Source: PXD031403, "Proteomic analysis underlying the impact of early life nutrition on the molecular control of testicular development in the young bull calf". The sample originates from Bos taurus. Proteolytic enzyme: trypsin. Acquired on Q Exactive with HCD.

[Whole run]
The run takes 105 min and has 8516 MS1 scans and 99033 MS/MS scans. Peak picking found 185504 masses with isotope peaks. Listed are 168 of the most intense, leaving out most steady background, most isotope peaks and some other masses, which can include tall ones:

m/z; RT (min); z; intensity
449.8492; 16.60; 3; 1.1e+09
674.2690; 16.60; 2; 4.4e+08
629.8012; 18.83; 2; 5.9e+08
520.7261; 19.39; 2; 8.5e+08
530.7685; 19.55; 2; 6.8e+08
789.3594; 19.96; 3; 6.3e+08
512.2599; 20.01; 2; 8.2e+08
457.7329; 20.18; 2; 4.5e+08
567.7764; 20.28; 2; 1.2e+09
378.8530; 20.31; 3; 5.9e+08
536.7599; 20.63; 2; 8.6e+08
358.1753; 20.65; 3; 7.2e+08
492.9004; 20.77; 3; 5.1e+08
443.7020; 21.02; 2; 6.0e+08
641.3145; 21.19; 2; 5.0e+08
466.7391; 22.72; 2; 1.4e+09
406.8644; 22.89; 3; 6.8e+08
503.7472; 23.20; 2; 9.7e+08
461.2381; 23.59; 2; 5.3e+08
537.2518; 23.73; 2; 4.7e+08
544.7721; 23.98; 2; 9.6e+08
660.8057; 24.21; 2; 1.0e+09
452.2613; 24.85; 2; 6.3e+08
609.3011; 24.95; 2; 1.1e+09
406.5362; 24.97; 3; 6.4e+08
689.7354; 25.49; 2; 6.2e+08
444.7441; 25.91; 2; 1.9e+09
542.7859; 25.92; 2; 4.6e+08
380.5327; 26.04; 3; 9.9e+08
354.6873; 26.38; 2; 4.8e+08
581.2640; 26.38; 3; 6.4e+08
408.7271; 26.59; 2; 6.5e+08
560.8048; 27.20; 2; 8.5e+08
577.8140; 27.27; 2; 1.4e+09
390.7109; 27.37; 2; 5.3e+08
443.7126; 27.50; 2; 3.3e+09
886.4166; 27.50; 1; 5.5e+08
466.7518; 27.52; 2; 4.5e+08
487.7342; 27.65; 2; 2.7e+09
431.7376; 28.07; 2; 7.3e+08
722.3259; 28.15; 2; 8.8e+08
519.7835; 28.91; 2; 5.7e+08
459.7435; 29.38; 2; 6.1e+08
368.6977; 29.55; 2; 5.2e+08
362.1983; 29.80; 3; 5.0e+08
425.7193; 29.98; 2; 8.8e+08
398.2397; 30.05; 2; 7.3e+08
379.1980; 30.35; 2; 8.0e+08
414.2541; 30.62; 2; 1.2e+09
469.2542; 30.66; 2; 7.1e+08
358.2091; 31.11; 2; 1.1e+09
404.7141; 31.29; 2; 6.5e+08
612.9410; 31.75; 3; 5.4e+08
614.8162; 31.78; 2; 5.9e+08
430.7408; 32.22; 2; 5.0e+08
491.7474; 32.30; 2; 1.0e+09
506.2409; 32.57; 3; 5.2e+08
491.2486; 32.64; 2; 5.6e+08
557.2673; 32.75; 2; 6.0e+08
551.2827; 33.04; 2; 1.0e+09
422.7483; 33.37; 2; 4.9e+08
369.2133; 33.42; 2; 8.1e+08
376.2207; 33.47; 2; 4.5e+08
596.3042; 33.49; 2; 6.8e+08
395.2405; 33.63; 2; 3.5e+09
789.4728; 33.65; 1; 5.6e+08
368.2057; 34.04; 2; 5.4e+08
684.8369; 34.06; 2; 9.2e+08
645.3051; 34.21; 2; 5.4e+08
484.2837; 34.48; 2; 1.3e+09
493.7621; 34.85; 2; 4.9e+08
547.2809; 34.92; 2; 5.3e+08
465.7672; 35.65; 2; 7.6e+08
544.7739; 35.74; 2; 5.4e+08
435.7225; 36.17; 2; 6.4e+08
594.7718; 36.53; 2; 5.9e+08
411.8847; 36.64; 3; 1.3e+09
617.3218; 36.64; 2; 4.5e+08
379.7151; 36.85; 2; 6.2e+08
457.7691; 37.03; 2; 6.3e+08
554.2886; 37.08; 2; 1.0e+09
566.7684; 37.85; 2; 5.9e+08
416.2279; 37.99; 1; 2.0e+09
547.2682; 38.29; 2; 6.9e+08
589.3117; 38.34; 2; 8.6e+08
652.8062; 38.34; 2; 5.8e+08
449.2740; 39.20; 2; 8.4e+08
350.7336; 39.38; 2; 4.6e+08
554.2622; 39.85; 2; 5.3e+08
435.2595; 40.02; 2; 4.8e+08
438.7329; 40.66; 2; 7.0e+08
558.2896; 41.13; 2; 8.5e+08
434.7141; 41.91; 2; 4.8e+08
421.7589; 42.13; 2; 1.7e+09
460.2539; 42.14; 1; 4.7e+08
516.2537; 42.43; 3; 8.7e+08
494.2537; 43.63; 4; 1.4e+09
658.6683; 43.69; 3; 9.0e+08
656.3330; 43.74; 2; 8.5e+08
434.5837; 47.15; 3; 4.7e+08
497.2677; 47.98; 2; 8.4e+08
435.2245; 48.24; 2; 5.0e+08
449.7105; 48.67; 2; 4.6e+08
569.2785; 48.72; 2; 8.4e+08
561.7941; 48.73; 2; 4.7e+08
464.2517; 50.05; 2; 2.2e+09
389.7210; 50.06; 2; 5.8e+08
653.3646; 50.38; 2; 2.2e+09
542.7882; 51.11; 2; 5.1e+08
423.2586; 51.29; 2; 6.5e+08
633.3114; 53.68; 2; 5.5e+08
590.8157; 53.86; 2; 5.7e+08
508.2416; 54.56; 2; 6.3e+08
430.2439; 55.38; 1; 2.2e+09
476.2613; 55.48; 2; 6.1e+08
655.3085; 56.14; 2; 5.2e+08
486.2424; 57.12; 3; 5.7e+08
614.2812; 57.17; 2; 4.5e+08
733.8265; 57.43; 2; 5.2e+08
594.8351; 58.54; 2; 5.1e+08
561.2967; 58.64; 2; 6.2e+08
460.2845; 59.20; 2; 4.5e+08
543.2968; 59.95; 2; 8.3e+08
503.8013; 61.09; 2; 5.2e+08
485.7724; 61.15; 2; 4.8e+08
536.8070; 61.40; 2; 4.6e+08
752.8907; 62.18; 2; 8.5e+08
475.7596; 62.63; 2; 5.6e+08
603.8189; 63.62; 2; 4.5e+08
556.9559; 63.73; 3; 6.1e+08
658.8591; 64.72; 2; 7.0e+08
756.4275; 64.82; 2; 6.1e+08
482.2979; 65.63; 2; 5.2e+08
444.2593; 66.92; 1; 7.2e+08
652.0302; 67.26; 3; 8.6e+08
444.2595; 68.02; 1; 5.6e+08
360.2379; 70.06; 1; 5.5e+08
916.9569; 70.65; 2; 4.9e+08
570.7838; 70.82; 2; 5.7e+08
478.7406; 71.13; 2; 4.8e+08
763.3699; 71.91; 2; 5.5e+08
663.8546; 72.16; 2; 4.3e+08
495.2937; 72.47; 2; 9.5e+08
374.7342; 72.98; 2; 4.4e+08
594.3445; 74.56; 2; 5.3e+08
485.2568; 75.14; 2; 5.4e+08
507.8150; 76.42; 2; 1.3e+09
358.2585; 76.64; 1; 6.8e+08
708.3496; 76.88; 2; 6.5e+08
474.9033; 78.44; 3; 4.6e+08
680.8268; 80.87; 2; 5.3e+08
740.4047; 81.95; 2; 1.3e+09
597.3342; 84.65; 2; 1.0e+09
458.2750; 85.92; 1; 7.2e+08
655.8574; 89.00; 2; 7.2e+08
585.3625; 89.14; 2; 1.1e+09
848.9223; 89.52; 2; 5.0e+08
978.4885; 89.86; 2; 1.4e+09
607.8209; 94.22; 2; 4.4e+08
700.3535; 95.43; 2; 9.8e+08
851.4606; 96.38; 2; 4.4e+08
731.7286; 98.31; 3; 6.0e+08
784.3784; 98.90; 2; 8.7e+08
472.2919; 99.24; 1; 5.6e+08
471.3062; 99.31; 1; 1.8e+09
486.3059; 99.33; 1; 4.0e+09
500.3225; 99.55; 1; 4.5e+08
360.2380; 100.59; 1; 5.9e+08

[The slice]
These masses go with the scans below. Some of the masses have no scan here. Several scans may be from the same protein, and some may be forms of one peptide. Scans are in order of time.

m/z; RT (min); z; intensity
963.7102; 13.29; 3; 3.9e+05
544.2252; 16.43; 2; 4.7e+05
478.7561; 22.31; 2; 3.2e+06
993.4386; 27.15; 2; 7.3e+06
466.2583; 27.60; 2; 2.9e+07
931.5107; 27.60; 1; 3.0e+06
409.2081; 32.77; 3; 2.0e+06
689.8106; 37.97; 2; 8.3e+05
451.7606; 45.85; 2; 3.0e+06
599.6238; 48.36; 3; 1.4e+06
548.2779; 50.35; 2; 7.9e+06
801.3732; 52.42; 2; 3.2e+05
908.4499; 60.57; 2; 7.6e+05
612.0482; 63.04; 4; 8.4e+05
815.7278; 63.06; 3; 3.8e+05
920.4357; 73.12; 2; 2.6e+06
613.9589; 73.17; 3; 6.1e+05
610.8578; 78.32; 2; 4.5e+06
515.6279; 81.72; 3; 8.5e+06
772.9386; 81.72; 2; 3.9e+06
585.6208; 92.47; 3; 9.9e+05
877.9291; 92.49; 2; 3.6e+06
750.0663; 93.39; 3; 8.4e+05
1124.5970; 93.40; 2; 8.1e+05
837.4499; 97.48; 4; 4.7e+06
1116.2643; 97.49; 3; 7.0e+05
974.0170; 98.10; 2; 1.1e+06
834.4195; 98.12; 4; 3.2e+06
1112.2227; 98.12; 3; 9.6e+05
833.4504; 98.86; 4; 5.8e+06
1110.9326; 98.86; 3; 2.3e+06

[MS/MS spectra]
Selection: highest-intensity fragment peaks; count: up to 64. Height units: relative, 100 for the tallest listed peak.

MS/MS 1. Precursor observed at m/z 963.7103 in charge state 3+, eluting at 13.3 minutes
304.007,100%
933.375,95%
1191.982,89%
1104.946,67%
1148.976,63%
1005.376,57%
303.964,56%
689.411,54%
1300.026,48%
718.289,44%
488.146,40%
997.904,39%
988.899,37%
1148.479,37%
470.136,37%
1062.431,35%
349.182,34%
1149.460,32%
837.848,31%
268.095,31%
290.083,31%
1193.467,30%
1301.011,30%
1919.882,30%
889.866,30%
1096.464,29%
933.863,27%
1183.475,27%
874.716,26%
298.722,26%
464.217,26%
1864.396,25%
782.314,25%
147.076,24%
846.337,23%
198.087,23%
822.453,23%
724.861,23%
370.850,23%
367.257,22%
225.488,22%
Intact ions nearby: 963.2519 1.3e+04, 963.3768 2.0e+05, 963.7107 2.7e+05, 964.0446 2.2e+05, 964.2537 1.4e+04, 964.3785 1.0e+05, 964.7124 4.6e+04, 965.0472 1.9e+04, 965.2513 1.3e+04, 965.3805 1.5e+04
Peak labels: b2 = 290.083 | y3 = 349.182 | y4 = 464.217 | b4-H2O = 488.146 | y13++ = 718.289 | y14++ = 782.314 | y15-NH3++ = 837.848 | y15++ = 846.337 | y16++ = 889.866 | y17++ = 933.375 | y18-NH3++ = 988.899 | y9 = 1005.376 | y20++ = 1104.946 | y21++ = 1148.479 | y21++ iso1 = 1148.976 | y22-NH3++ = 1183.475 | y22++ = 1191.982 | y24++ = 1300.026
Proposed peptide: EC(+57.02)SESSSQQSSQQSSQQSSHDDDSSR picked at isotope +1
Certainty: 90%
Not ruled out: -
Protein: GRAM domain containing 1B (GRAMD1B, A0A3Q1LXS5)

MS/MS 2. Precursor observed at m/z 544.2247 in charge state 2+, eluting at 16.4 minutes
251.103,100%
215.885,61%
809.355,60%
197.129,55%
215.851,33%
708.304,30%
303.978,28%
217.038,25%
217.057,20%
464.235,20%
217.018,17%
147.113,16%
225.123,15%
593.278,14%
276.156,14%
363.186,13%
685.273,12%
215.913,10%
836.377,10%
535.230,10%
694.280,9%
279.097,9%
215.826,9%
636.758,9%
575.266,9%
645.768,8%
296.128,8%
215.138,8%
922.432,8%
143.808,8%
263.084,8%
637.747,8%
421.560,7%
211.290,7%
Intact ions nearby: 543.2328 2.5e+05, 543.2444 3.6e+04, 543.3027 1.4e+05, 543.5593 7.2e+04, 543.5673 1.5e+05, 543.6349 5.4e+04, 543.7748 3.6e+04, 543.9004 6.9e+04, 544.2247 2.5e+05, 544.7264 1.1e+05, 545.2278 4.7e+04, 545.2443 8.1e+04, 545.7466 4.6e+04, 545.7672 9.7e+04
Peak labels: y1 = 147.113 | a2 = 251.103 | y2 = 276.156 | b2 = 279.097 | y6 = 708.304 | y7 = 809.355
Proposed peptide: DYTSESEEK
Certainty: 98%
Not ruled out: -
Protein: GRAM domain containing 1B (GRAMD1B, A0A3Q1LXS5)

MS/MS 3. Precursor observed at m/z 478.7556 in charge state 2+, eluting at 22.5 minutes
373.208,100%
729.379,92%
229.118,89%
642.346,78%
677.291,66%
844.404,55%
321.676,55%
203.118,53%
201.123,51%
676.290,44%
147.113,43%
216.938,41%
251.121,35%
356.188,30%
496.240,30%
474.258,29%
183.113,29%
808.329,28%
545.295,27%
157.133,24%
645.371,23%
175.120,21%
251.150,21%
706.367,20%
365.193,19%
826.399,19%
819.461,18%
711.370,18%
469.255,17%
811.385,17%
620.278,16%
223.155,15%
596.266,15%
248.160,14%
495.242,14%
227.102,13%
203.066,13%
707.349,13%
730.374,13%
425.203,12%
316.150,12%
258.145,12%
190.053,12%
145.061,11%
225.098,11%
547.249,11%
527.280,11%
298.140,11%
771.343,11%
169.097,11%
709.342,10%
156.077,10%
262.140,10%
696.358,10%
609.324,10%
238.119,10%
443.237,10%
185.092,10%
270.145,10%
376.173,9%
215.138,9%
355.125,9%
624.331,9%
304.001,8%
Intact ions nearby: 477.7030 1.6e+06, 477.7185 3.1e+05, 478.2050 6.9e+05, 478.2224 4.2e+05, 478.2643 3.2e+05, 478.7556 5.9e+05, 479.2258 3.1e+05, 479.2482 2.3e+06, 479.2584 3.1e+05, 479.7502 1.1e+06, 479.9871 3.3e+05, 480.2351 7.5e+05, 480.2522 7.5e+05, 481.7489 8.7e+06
Peak labels: y1 = 147.113 | a2 = 223.155 | y2 = 248.160 | b2 = 251.150 | b5 = 596.266 | y6 = 706.367 | b6 = 709.342 | y7 = 819.461
Proposed peptide: HLESELTK
Certainty: 90%
Not ruled out: -
Protein: GRAM domain containing 1B (GRAMD1B, A0A3Q1LXS5)
Probably co-isolated: GSDSIAYDK, charge 2, m/z 478.22; its peaks: b2 = 145.061 | y2 = 262.140 | y3 = 425.203 | y4 = 496.240 | y5 = 609.324 | y6 = 696.358 | y7 = 811.385

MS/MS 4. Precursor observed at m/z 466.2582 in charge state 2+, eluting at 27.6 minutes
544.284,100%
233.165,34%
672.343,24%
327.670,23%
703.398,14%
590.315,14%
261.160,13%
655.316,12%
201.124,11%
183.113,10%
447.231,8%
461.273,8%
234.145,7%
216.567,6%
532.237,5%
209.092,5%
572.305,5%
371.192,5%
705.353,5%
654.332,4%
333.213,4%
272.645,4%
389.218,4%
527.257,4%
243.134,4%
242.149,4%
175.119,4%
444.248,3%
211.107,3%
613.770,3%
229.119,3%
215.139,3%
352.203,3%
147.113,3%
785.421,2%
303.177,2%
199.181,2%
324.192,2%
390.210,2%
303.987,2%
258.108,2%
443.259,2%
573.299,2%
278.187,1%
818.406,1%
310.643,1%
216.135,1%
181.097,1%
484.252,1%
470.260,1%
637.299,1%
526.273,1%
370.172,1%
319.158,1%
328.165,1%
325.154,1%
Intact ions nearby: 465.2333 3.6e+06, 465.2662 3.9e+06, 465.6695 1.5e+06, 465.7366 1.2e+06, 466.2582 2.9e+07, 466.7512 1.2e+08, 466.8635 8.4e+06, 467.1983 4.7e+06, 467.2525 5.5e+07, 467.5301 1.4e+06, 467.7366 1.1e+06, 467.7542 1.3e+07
Peak labels: y1 = 147.113 | a2 = 201.124 | b2-H2O = 211.107 | y2-H2O = 216.135 | b2 = 229.119 | y2 = 234.145 | b3-H2O = 324.192 | y3 = 333.213 | y6++ = 352.203 | int(LEQ) = 371.192 | y4-H2O = 443.259 | y4-NH3 = 444.248 | y4 = 461.273 | int(VLEQ) = 470.260 | y5-H2O = 572.305 | y5 = 590.315 | y6 = 703.398
Proposed peptide: EVLEQVSK
Certainty: 99%
Not ruled out: -
Protein: Acyl-CoA synthetase short-chain family member 3, mitochondrial (ACSS3, A7MB45)
Probably co-isolated: FLQPGSQR, charge 2, m/z 466.75; its peaks: y1 = 175.119 | b2 = 261.160 | y2 = 303.177 | b3 = 389.218 | y3 = 390.210 | y4 = 447.231 | y5 = 544.284 | y6 = 672.343

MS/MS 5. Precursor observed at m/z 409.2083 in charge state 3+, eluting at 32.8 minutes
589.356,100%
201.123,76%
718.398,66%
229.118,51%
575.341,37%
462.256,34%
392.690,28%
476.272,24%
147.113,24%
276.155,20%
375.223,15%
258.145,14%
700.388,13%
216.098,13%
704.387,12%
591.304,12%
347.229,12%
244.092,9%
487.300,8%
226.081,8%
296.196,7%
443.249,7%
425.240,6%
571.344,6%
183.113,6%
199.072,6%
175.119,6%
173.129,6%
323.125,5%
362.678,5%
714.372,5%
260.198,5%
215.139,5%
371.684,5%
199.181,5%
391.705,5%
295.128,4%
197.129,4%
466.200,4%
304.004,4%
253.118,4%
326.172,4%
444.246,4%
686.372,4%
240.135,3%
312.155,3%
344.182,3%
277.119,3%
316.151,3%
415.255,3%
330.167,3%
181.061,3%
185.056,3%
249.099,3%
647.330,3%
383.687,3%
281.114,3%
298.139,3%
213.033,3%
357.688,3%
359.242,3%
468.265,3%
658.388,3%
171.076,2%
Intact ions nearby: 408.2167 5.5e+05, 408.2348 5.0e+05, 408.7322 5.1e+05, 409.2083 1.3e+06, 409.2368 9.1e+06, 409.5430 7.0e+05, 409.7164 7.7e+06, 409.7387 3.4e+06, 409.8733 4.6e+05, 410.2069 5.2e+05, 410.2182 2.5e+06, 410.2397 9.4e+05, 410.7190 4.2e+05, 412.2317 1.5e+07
Peak labels: y1 = 175.119 | y3 = 359.242 | b4 = 466.200 | y5 = 487.300 | y6 = 647.330
Proposed peptide: VHDNIC(+57.02)GALAR
Certainty: 90%
Not ruled out: -
Protein: Importin 4 (IPO4, A0A3Q1N3C7)

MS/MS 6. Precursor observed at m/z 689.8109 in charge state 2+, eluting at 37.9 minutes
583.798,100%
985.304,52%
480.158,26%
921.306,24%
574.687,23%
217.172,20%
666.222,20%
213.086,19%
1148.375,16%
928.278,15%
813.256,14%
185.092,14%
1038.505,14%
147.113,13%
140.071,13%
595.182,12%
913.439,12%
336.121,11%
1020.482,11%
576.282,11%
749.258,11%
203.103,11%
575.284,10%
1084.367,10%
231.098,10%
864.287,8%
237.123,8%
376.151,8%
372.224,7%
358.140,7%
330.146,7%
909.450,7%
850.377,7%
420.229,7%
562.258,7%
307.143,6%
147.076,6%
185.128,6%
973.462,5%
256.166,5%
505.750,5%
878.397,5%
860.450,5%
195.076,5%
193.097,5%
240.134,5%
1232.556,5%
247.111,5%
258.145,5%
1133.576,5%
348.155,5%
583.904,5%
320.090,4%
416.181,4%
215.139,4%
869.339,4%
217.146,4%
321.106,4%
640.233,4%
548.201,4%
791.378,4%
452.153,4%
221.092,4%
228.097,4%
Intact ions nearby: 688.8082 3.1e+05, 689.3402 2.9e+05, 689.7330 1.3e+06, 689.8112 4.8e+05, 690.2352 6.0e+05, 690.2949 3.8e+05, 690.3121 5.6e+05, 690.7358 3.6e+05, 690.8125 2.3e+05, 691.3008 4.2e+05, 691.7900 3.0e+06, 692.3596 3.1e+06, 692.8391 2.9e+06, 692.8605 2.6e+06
Peak labels: a2 = 215.139 | y3-NH3 = 416.181 | y6 = 791.378 | y7 = 878.397 | y10-NH3 = 1232.556
Proposed peptide: ELEESMVQEER
Certainty: 60%
Not ruled out: -
Protein: TBC1 domain family member 2B (TBC1D2B, F1MC26), if the peptide is right

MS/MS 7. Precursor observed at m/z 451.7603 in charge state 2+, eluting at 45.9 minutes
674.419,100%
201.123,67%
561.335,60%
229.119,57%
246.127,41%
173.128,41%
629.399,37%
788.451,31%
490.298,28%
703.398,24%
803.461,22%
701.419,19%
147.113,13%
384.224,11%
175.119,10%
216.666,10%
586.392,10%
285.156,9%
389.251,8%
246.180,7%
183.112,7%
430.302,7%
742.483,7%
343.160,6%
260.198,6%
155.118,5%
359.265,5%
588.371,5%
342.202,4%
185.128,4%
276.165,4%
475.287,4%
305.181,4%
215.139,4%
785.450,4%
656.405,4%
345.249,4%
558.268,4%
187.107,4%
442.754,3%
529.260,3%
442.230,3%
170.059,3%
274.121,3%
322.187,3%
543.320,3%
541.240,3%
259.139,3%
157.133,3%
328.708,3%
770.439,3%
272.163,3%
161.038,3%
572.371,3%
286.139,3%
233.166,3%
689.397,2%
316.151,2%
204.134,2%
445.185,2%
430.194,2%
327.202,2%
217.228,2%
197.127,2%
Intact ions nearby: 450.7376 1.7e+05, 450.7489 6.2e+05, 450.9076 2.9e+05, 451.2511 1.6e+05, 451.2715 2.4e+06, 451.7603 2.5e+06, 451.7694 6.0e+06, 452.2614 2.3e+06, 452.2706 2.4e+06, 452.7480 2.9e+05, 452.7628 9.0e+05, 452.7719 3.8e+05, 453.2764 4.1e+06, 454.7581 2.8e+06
Peak labels: y1 = 147.113 | a2 = 246.127 | y2 = 246.180 | b2 = 274.121 | y3 = 345.249 | precursor-H2O++ = 442.754 | b4 = 445.185 | b5-NH3 = 541.240 | b5 = 558.268 | y5 = 572.371 | y6 = 629.399 | y7 = 742.483
Proposed peptide: C(+57.02)LGNIVVK
Certainty: 99%
Not ruled out: -
Protein: Acyl-CoA synthetase short-chain family member 3, mitochondrial (ACSS3, A7MB45)
Probably co-isolated: LSDGVAVLK, charge 2, m/z 451.27; its peaks: b2 = 201.123 | y2 = 260.198 | b3 = 316.151 | y3 = 359.265 | y4 = 430.302 | y6 = 586.392 | y7 = 701.419 | y8 = 788.451

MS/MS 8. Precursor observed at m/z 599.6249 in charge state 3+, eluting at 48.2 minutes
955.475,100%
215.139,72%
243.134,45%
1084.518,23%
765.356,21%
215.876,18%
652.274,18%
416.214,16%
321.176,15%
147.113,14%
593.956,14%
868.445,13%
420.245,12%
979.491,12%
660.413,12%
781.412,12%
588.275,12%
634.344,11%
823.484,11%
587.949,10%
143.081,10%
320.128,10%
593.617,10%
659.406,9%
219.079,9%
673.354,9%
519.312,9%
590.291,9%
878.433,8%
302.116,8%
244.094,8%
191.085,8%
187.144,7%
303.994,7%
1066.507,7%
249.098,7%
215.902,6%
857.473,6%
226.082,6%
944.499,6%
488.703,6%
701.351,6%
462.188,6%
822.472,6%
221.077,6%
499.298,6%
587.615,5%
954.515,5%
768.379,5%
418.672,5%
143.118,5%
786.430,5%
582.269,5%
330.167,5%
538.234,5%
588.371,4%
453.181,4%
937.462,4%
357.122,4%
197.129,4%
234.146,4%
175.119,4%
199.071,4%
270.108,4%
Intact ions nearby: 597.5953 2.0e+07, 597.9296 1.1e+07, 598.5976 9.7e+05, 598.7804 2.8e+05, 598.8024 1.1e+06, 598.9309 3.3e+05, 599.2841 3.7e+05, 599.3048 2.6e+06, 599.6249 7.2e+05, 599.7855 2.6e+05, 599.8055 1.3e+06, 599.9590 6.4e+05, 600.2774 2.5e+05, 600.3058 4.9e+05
Peak labels: y1 = 147.113 | b2-NH3 = 249.098 | y4 = 416.214 | b7-NH3++ = 418.672 | b8-NH3++ = 462.188 | b11-H2O++ = 582.269 | precursor-H2O+++ = 593.617 | precursor-NH3+++ = 593.956 | y7 = 673.354 | b15++ = 768.379 | y8 = 786.430 | y9 = 857.473 | y10 = 944.499
Proposed peptide: QHTDSFHSALGSLPGDK
Certainty: 90%
Not ruled out: -
Protein: Importin 4 (IPO4, A0A3Q1N3C7)
Probably co-isolated: IESSFDVVSSK, charge 2, m/z 599.30; its peaks: y2 = 234.146 | b2 = 243.134 | y3 = 321.176 | b3 = 330.167 | y4 = 420.245 | y5 = 519.312 | y6 = 634.344 | y7 = 781.412 | y8 = 868.445 | y9 = 955.475 | y10 = 1084.518

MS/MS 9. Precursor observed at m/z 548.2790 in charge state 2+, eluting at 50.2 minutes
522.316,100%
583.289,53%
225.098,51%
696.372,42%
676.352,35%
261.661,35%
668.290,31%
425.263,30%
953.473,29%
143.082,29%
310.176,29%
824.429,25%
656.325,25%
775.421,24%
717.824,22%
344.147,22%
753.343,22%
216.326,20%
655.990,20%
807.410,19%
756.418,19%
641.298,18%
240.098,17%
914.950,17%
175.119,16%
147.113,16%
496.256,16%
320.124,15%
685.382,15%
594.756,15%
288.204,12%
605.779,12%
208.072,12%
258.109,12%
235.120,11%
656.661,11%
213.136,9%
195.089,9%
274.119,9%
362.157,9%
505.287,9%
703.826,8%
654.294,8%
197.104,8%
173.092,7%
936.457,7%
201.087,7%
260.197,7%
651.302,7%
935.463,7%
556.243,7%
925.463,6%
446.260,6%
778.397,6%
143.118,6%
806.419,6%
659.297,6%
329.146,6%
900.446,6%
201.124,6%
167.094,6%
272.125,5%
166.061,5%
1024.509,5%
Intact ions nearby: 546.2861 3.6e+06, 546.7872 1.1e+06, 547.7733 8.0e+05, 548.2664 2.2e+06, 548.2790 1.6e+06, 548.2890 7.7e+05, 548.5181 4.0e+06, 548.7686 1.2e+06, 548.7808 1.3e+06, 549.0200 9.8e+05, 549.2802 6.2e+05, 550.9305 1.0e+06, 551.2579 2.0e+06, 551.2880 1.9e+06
Peak labels: b2 = 143.082 | y1 = 147.113 | b3 = 272.125 | y2 = 310.176 | int(AEQ) = 329.146 | y3 = 496.256 | y4 = 583.289 | y5 = 696.372 | y6-H2O = 806.419 | y6-NH3 = 807.410 | y6 = 824.429 | y7-H2O = 935.463 | y7 = 953.473 | y8 = 1024.509
Proposed peptide: AAEQISWYK
Certainty: 99%
Not ruled out: -
Protein: Acyl-CoA synthetase short-chain family member 3, mitochondrial (ACSS3, A7MB45)

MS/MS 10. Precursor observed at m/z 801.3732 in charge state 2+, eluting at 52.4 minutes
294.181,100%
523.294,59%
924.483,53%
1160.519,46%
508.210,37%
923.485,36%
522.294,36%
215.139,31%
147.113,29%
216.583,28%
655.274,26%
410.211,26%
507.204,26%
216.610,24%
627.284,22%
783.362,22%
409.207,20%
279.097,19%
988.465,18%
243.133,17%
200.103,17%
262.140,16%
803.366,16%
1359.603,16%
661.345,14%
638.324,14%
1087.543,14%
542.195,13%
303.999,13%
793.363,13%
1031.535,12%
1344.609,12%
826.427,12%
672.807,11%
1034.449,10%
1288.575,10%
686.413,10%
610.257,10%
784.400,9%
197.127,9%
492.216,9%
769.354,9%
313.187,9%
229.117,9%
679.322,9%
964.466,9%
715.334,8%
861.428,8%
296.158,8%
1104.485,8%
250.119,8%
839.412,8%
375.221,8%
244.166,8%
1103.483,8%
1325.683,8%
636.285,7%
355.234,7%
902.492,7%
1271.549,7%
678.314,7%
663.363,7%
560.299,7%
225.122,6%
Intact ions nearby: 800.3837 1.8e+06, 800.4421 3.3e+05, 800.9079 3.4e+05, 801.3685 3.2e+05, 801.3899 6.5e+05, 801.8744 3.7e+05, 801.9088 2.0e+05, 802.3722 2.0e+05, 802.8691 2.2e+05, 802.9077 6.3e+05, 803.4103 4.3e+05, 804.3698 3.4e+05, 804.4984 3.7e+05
Peak labels: y1 = 147.113 | a2 = 215.139 | b2-H2O = 225.122 | b2 = 243.133 | y2 = 294.181 | b3-H2O = 296.158 | int(IAQ) = 313.187 | y11-NH3++ = 636.285 | y5 = 715.334 | b8-NH3 = 783.362 | y8 = 988.465 | y9 = 1103.483 | y9 iso1 = 1104.485 | y10 = 1160.519 | y11-NH3 = 1271.549 | y11 = 1288.575 | y12 = 1359.603
Proposed peptide: EIAQGDSVSYEEFK
Certainty: 99%
Not ruled out: -
Protein: Lysophosphatidylcholine acyltransferase 2 (LPCAT2, E1B770)

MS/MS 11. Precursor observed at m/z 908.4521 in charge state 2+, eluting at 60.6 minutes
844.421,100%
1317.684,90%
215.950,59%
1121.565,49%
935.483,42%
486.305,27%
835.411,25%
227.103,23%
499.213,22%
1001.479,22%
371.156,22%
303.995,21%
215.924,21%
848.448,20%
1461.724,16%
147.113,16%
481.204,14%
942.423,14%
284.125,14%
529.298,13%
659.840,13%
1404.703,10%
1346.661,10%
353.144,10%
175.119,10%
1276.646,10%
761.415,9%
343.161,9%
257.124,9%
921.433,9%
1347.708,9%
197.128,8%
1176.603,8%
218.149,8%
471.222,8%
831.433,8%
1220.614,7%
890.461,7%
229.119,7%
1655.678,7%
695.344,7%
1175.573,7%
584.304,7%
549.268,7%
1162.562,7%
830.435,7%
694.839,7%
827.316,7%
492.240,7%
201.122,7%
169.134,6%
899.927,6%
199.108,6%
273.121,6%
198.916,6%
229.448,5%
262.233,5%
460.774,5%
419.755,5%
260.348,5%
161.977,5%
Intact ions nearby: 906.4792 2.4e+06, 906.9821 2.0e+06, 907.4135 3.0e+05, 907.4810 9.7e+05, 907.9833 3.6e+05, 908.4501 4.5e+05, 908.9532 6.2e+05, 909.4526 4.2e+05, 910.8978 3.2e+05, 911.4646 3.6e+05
Peak labels: int(PV-CO) = 169.134 | y1 = 175.119 | int(PV) = 197.128 | int(TP) = 199.108 | int(PE) = 227.103 | int(PEG) = 284.125 | int(PEGS) = 371.156 | a6 = 471.222 | b6-H2O = 481.204 | y4 = 486.305 | b6 = 499.213 | b8 = 695.344 | y7 = 761.415 | y8-H2O = 830.435 | y8-NH3 = 831.433 | y16-H2O++ = 835.411 | y16++ = 844.421 | y8 = 848.448 | precursor-NH3++ = 899.927 | y9 = 935.483 | y10 = 1121.565 | y11 = 1220.614 | y12 = 1317.684 | y13 = 1404.703 | y14 = 1461.724
Proposed peptide: GAPEGSPVWSSSSTPTLR
Certainty: 99%
Not ruled out: -
Protein: GRAM domain containing 1B (GRAMD1B, A0A3Q1LXS5)

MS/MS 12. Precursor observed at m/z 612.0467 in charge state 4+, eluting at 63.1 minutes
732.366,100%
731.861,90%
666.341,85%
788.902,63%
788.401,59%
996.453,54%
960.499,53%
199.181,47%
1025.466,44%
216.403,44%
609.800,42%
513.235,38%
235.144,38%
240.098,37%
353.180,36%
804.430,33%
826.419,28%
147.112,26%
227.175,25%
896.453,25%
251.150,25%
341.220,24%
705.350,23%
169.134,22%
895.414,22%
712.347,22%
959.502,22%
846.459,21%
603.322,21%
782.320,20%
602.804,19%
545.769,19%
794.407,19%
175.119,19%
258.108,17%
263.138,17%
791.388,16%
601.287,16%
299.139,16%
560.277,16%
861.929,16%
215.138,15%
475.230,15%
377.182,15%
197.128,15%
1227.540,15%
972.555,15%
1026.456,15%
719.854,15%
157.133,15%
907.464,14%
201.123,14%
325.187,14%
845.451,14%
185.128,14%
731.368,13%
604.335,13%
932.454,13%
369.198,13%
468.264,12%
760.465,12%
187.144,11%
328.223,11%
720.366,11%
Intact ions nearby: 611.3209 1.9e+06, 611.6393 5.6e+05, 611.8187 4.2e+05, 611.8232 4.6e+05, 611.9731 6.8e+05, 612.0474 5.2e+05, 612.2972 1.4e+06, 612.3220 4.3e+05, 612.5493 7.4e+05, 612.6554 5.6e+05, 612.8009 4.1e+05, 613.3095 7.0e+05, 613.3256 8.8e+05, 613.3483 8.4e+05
Peak labels: a2 = 169.134 | y1 = 175.119 | b2 = 197.128 | b6++ = 353.180 | y3 = 369.198 | y4 = 468.264 | y13+++ = 475.230 | y9++ = 513.235 | b10++ = 560.277 | b6 = 705.350 | y6 = 712.347 | b7 = 804.430 | y9 = 1025.466 | y11 = 1227.540
Proposed peptide: VPHLEEVMSPVTTPTDEDVGHR
Certainty: 99%
Not ruled out: -
Protein: GRAM domain containing 1B (GRAMD1B, A0A3Q1LXS5)

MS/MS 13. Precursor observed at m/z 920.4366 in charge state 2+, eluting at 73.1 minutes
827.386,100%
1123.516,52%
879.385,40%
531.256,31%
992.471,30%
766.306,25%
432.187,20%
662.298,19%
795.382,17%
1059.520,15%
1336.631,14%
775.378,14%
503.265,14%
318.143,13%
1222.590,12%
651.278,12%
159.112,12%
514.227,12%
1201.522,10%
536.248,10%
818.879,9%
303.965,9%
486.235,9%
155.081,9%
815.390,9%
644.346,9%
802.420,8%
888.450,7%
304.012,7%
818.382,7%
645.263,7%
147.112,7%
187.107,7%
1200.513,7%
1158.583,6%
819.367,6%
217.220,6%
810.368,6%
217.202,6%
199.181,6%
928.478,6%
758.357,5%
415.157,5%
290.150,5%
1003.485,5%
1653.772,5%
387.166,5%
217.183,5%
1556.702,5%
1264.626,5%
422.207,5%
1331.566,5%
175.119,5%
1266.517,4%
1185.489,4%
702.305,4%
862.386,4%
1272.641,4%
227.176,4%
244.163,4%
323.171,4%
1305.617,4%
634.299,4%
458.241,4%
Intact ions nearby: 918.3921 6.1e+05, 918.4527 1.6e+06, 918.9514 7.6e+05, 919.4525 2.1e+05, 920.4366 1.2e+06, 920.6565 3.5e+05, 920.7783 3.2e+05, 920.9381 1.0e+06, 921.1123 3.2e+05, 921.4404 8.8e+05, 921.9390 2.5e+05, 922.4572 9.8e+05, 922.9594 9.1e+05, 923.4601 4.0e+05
Peak labels: y1 = 147.112 | int(PG) = 155.081 | a2 = 159.112 | b2 = 187.107 | int(IL-CO) = 199.181 | int(IL) = 227.176 | int(PGY) = 318.143 | b4-H2O = 323.171 | y3 = 422.207 | int(PGYN) = 432.187 | int(NVMI) = 458.241 | b5-H2O = 486.235 | int(PGYNV) = 531.256 | y4 = 536.248 | y5 = 651.278 | int(PGYNVM) = 662.298 | y6-CH4SO = 702.305 | y6 = 766.306 | y14-CH4SO++ = 795.382 | y7-CH4SO = 815.390 | y14-H2O++ = 818.382 | y14-NH3++ = 818.879 | y14++ = 827.386 | y7 = 879.385 | y8-CH4SO = 928.478 | y8 = 992.471 | y9-CH4SO = 1059.520 | y9 = 1123.516 | y10-CH4SO = 1158.583 | y10 = 1222.590 | y11 = 1336.631 | y13 = 1556.702 | y14 = 1653.772
Proposed peptide: SVPGYNVMILDDNM(+15.99)QK
Certainty: 99%
Not ruled out: -
Protein: Acyl-CoA synthetase short-chain family member 3, mitochondrial (ACSS3, A7MB45)

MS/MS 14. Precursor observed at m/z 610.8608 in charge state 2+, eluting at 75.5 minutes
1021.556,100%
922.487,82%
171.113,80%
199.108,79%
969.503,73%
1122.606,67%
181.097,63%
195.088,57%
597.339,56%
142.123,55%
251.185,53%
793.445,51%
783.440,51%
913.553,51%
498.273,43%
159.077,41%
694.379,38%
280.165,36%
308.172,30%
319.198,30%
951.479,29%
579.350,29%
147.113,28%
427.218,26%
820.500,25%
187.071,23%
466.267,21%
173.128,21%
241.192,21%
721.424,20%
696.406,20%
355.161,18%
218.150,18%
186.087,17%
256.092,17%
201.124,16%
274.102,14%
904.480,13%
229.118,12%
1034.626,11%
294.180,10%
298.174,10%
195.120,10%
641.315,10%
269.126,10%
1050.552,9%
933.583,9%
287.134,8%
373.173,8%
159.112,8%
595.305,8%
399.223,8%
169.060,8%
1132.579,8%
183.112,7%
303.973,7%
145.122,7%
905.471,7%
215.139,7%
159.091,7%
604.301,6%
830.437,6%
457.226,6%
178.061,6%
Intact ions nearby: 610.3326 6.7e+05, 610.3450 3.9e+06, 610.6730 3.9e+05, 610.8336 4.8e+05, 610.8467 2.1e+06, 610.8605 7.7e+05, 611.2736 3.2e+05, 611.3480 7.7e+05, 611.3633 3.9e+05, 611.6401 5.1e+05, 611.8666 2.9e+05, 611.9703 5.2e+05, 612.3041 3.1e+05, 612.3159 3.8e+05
Peak labels: no assignments
Proposed peptide: none found

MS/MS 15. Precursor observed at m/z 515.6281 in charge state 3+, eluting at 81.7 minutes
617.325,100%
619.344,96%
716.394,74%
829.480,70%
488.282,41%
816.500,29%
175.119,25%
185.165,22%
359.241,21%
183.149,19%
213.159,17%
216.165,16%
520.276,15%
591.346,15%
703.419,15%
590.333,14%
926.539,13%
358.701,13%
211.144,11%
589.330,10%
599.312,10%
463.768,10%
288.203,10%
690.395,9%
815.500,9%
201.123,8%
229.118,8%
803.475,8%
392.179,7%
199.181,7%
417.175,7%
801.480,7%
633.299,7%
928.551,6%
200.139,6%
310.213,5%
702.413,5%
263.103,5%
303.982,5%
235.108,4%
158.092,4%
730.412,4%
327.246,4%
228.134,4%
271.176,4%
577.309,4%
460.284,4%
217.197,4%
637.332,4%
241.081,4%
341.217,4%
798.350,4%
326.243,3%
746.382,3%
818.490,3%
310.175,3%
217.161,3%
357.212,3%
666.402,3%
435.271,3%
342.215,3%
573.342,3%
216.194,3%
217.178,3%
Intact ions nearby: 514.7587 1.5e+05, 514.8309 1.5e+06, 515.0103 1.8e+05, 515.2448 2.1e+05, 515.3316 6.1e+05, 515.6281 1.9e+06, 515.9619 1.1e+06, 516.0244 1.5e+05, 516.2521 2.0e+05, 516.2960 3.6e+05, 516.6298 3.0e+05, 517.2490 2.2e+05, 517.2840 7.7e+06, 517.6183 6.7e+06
Peak labels: y1-NH3 = 158.092 | y1 = 175.119 | int(VE-CO) = 201.123 | b2-NH3 = 211.144 | int(VE) = 229.118 | y2-NH3 = 271.176 | y2 = 288.203 | b5++ = 310.175 | int(VPL) = 310.213 | y3-NH3 = 342.215 | b3 = 357.212 | b6++ = 358.701 | y3 = 359.241 | int(VEY) = 392.179 | y8++ = 463.768 | y4 = 488.282 | b4 = 520.276 | a5 = 591.346 | y5-H2O = 599.312 | y5 = 617.325 | b5 = 619.344 | b6 = 716.394 | a7 = 801.480 | b7 = 829.480 | b8 = 928.551
Proposed peptide: KVEYVPLVEEALR
Certainty: 99%
Not ruled out: -
Protein: Acyl-CoA synthetase short-chain family member 3, mitochondrial (ACSS3, A7MB45)
Probably co-isolated: LVLLEATIR, charge 2, m/z 514.33; its peaks: b2 = 213.159 | b3 = 326.243 | y4 = 460.284 | y5 = 589.330 | y6 = 702.413 | y7 = 815.500

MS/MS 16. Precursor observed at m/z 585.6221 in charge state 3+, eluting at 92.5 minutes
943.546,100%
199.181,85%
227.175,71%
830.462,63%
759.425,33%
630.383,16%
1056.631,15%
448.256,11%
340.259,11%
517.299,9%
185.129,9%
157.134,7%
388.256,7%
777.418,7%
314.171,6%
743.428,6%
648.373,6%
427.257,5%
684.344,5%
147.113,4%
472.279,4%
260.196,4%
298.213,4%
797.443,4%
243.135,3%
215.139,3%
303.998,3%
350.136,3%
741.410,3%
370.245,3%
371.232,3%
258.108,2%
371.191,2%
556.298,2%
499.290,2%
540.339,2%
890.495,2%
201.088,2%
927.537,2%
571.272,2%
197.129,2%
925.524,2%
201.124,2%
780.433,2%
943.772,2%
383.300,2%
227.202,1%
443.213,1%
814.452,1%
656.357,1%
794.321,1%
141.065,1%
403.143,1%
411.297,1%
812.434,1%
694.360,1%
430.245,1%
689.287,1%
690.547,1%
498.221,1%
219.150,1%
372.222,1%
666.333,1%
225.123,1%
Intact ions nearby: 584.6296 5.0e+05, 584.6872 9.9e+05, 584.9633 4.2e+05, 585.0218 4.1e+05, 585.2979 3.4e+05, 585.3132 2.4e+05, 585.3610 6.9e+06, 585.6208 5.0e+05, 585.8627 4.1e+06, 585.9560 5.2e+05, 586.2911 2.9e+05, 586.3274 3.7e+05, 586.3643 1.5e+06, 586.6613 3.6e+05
Peak labels: y1 = 147.113 | b3 = 350.136 | y4-H2O = 430.245 | y4 = 448.256 | y6 = 648.373 | y13-H2O++ = 694.360 | y7 = 777.418 | b7 = 794.321 | y8 = 890.495
Proposed peptide: ADYISDEALESLPGFK
Certainty: 90%
Not ruled out: -
Protein: Glycerophosphocholine choline phosphodiesterase ENPP6 (ENPP6, F1N5C8)
Probably co-isolated: ILLAELEQLK, charge 2, m/z 585.36; its peaks: b2 = 227.175 | y2 = 260.196 | b3 = 340.259 | y3 = 388.256 | b4 = 411.297 | y4 = 517.299 | b5 = 540.339 | y5 = 630.383 | y6 = 759.425 | y7 = 830.462 | y8 = 943.546 | y9 = 1056.631

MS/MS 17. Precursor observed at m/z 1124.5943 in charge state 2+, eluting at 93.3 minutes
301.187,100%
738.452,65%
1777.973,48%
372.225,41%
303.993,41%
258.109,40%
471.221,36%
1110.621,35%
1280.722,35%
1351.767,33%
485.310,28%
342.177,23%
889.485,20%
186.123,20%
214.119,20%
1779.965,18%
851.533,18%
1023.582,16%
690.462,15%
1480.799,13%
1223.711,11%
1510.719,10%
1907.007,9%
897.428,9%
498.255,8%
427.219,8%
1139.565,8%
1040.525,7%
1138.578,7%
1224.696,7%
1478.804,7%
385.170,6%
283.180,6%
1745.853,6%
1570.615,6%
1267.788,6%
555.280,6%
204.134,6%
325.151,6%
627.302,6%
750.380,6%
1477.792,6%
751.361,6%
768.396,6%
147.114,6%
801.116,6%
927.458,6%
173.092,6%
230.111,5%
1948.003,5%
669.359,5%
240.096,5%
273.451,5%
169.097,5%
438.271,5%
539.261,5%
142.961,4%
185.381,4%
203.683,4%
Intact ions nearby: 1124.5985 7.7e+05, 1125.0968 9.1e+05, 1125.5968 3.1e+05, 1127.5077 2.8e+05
Peak labels: y1 = 147.114 | int(AP) = 169.097 | a2 = 186.123 | y2 = 204.134 | b2 = 214.119 | int(QE-H2O) = 240.096 | int(QE) = 258.109 | y3 = 301.187 | b3-NH3 = 325.151 | b3 = 342.177 | y4 = 372.225 | int(EPSL) = 427.219 | int(PGVLA) = 438.271 | b4 = 471.221 | y5 = 485.310 | int(PSLEA) = 498.255 | int(PSLEAG) = 555.280 | y8 = 738.452 | b7-H2O = 750.380 | b7-NH3 = 751.361 | b7 = 768.396 | y9 = 851.533 | y19++ = 889.485 | b8 = 897.428 | y11 = 1023.582 | y12 = 1110.621 | b11 = 1138.578 | y13 = 1223.711 | y14 = 1280.722 | y15 = 1351.767 | y16 = 1480.799 | b15 = 1510.719 | b18-H2O = 1745.853 | y19 = 1777.973 | y20 = 1907.007 | b20 = 1948.003
Proposed peptide: NVQEPSLEAGLSGDLPGVLAPGK
Certainty: 99%
Not ruled out: -
Protein: GRAM domain containing 1B (GRAMD1B, A0A3Q1LXS5)

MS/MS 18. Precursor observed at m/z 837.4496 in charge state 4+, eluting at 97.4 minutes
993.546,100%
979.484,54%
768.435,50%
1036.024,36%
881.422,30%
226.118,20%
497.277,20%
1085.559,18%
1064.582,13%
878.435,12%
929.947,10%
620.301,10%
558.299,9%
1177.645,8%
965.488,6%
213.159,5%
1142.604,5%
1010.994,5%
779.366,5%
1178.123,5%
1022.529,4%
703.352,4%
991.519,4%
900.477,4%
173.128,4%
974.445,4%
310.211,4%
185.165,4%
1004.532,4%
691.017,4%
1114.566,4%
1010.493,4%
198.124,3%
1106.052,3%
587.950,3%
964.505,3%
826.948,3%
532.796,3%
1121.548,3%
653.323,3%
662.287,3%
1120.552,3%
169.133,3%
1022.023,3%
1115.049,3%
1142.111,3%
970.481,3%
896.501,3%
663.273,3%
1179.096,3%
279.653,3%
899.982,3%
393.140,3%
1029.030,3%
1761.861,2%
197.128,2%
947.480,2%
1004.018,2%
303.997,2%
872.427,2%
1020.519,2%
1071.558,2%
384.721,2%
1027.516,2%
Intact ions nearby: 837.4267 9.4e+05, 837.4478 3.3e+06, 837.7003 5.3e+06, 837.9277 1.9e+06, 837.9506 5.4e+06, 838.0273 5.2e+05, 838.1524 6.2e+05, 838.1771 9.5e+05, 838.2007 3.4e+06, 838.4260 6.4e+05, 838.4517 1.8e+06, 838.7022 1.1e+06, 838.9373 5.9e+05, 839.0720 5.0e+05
Peak labels: int(PV-CO) = 169.133 | int(VL-CO) = 185.165 | int(PV) = 197.128 | int(PQ-CO) = 198.124 | int(VL) = 213.159 | int(PQ) = 226.118 | y5++ = 279.653 | int(PVL) = 310.211 | y7++ = 384.721 | y9++ = 497.277 | y10++ = 532.796 | y5 = 558.299 | b16+++ = 587.950 | b17+++ = 620.301 | b18+++ = 653.323 | b19+++ = 691.017 | y7 = 768.435 | b16++ = 881.422 | y8 = 896.501 | b17++ = 929.947 | b18-H2O++ = 970.481 | b18++ = 979.484 | y9 = 993.546 | b19-NH3++ = 1027.516 | b19++ = 1036.024 | y10 = 1064.582 | b20++ = 1085.559
Proposed peptide: WLEGQHLLHGLM(+15.99)ASGDPVLVLAPQPLPQASR
Certainty: 90%
Not ruled out: -
Protein: Insulin-like 3 (INSL3, O77801)

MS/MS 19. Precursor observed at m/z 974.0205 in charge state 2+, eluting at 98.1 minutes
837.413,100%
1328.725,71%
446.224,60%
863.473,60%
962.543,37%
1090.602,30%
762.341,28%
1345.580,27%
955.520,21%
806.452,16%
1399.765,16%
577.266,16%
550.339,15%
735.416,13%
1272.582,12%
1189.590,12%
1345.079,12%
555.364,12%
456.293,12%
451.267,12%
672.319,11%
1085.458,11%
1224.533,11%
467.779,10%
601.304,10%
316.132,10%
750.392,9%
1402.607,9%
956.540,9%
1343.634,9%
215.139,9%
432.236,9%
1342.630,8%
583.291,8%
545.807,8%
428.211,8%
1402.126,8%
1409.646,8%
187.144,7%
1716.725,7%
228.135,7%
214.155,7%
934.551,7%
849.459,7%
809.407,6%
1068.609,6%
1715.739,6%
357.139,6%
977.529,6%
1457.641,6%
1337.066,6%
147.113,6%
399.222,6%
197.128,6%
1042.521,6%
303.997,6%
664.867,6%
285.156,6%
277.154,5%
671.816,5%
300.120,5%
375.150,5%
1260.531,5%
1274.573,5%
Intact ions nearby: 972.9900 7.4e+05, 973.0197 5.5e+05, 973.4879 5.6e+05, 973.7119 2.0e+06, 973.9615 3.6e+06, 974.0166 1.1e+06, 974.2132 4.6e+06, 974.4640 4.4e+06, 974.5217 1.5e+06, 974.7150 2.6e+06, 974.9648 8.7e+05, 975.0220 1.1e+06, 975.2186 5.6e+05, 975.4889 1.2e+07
Peak labels: a2 = 187.144 | b2-H2O = 197.128 | b2 = 215.139 | b4-H2O = 399.222 | y4 = 456.293 | y5 = 555.364 | b6-H2O = 601.304 | y12++ = 664.867 | y9 = 955.520 | y10 = 1068.609 | y12 = 1328.725 | y13 = 1399.765
Proposed peptide: TLTTMAPYLGIDDVPLAR
Certainty: 90%
Not ruled out: -
Protein: Importin 4 (IPO4, A0A3Q1N3C7)

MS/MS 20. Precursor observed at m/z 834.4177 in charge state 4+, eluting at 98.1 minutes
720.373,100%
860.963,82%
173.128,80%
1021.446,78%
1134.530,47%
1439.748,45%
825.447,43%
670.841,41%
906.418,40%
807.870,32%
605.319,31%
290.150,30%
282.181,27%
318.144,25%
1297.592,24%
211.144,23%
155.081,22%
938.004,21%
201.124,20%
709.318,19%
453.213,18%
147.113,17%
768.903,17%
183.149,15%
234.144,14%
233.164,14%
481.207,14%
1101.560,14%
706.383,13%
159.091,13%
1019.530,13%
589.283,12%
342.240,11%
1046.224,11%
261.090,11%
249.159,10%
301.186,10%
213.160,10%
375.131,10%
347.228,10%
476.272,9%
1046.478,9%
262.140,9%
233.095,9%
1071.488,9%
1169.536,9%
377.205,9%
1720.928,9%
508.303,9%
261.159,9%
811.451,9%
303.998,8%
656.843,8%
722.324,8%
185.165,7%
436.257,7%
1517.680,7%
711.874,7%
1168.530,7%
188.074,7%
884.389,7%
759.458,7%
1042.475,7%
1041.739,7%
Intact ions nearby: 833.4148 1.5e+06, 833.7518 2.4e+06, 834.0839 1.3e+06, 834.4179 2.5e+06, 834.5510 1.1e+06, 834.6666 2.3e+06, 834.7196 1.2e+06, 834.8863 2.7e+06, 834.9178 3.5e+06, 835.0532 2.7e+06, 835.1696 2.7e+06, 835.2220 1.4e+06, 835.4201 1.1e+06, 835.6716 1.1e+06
Peak labels: y1 = 147.113 | int(PG) = 155.081 | immonium W = 159.091 | int(LS-CO) = 173.128 | int(PL-CO) = 183.149 | a2 = 185.165 | int(LS) = 201.124 | int(PL) = 211.144 | b2 = 213.160 | y2 = 234.144 | int(PLA) = 282.181 | int(PGY) = 318.144 | y3 = 347.228 | int(PLAPG) = 436.257 | y4 = 476.272 | int(PGYY) = 481.207 | y5 = 605.319 | b11++ = 670.841 | int(PGYYLD) = 709.318 | b12++ = 720.373 | y11-NH3++ = 722.324 | b6 = 759.458 | b13++ = 768.903 | y13++ = 807.870 | b14++ = 825.447 | b15++ = 860.963 | y7 = 906.418 | b17++ = 938.004 | b18++ = 1019.530 | y8 = 1021.446 | y9 = 1134.530 | y10 = 1297.592 | b12 = 1439.748 | y12 = 1517.680 | b15 = 1720.928
Proposed peptide: VLIYNRPHTDMVPLAPGYYLDWDEELSK
Certainty: 99%
Not ruled out: -
Protein: Acyl-CoA synthetase short-chain family member 3, mitochondrial (ACSS3, A7MB45)

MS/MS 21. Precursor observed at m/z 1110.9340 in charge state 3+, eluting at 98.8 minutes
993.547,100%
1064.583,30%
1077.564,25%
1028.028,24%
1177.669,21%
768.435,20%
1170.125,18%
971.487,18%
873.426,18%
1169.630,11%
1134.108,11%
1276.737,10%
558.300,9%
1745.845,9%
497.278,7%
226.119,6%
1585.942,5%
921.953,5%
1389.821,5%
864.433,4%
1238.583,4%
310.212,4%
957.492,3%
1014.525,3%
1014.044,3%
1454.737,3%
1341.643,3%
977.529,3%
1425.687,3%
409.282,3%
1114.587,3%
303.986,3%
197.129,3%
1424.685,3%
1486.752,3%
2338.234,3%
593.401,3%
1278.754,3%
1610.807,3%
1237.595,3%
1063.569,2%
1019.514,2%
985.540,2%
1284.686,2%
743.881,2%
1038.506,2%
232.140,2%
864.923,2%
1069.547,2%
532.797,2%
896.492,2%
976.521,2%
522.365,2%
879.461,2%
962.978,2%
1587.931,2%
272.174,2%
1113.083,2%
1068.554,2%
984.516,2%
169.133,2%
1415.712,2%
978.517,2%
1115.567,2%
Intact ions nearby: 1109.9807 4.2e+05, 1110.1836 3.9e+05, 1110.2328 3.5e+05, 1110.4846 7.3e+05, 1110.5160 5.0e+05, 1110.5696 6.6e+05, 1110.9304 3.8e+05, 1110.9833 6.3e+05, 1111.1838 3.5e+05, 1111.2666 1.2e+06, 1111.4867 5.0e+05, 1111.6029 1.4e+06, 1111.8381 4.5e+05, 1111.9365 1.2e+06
Against scan 18, the neutral mass is about 15.99 Da lighter. Recurring here: that scan's y5, y7, y8, y9, y9++, y10 and y10++. Moved by the same mass, divided by the ion's charge: that scan's b16++ to 873.426, b17++ to 921.953, b18++ to 971.487, b19++ to 1028.028, b20++ to 1077.564.
Peak labels: int(PV-CO) = 169.133 | int(PV) = 197.129 | int(PQ) = 226.119 | a2 = 272.174 | int(PVL) = 310.212 | int(PVLV) = 409.282 | y9++ = 497.278 | int(PVLVL) = 522.365 | y10++ = 532.797 | y5 = 558.300 | int(PVLVLA) = 593.401 | b13++ = 743.881 | y7 = 768.435 | b7 = 864.433 | b16++ = 873.426 | y8-NH3 = 879.461 | y8 = 896.492 | b17++ = 921.953 | b18-NH3++ = 962.978 | b18++ = 971.487 | y9-NH3 = 976.521 | b8 = 977.529 | y9 = 993.547 | b19-NH3++ = 1019.514 | b19++ = 1028.028 | y10 = 1064.583 | b20-H2O++ = 1068.554 | b20++ = 1077.564 | b9 = 1114.587 | b21++ = 1134.108 | b22++ = 1169.630 | b22++ iso1 = 1170.125 | y11 = 1177.669 | y12 = 1276.737 | b11 = 1284.686 | y13 = 1389.821 | b13 = 1486.752 | y15 = 1585.942 | b16 = 1745.845 | b22 = 2338.234
Proposed peptide: WLEGQHLLHGLMASGDPVLVLAPQPLPQASR
Certainty: 99%
Not ruled out: -
Protein: Insulin-like 3 (INSL3, O77801)

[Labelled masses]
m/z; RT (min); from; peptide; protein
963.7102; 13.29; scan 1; EC(+57.02)SESSSQQSSQQSSQQSSHDDDSSR picked at isotope +1; GRAMD1B
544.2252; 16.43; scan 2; DYTSESEEK; GRAMD1B
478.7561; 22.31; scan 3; HLESELTK; GRAMD1B
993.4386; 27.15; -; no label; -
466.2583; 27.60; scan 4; EVLEQVSK; ACSS3
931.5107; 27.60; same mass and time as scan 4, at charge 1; EVLEQVSK; ACSS3
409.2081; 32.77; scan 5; VHDNIC(+57.02)GALAR; IPO4
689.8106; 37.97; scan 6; ELEESMVQEER (uncertain); TBC1D2B, if the peptide is right
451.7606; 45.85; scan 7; C(+57.02)LGNIVVK; ACSS3
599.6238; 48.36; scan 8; QHTDSFHSALGSLPGDK; IPO4
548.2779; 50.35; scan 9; AAEQISWYK; ACSS3
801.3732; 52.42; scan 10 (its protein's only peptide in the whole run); EIAQGDSVSYEEFK; LPCAT2 (rests on one peptide)
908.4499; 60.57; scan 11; GAPEGSPVWSSSSTPTLR; GRAMD1B
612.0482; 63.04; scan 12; VPHLEEVMSPVTTPTDEDVGHR; GRAMD1B
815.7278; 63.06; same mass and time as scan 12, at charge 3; VPHLEEVMSPVTTPTDEDVGHR; GRAMD1B
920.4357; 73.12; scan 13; SVPGYNVMILDDNM(+15.99)QK; ACSS3
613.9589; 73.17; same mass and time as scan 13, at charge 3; SVPGYNVMILDDNM(+15.99)QK; ACSS3
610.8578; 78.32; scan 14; no label; -
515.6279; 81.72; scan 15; KVEYVPLVEEALR; ACSS3
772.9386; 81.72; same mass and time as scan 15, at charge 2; KVEYVPLVEEALR; ACSS3
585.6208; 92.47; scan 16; ADYISDEALESLPGFK; ENPP6
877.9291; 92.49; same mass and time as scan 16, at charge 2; ADYISDEALESLPGFK; ENPP6
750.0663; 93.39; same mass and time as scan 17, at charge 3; NVQEPSLEAGLSGDLPGVLAPGK; GRAMD1B
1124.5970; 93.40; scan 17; NVQEPSLEAGLSGDLPGVLAPGK; GRAMD1B
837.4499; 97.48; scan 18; WLEGQHLLHGLM(+15.99)ASGDPVLVLAPQPLPQASR; INSL3
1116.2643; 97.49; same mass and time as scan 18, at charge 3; WLEGQHLLHGLM(+15.99)ASGDPVLVLAPQPLPQASR; INSL3
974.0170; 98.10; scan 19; TLTTMAPYLGIDDVPLAR; IPO4
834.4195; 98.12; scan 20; VLIYNRPHTDMVPLAPGYYLDWDEELSK; ACSS3
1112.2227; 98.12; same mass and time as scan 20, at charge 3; VLIYNRPHTDMVPLAPGYYLDWDEELSK; ACSS3
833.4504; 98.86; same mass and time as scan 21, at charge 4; WLEGQHLLHGLMASGDPVLVLAPQPLPQASR; INSL3
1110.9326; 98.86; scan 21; WLEGQHLLHGLMASGDPVLVLAPQPLPQASR; INSL3

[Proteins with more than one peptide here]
- Scans 1, 2, 3, 11, 12 and 17: 6 peptides of GRAM domain containing 1B (GRAMD1B, A0A3Q1LXS5). These scans cover residues 22-39, 50-72, 120-145, 760-767, 803-824 and 951-959 of its 964 residues.
- Scans 4, 7, 9, 13, 15 and 20: 6 peptides of Acyl-CoA synthetase short-chain family member 3, mitochondrial (ACSS3, A7MB45). These scans cover residues 79-87, 147-154, 230-242, 251-278, 477-492 and 497-504 of its 686 residues.
- Scans 5, 8 and 19: 3 peptides of Importin 4 (IPO4, A0A3Q1N3C7). These scans cover residues 183-200, 957-967 and 1054-1070 of its 1148 residues.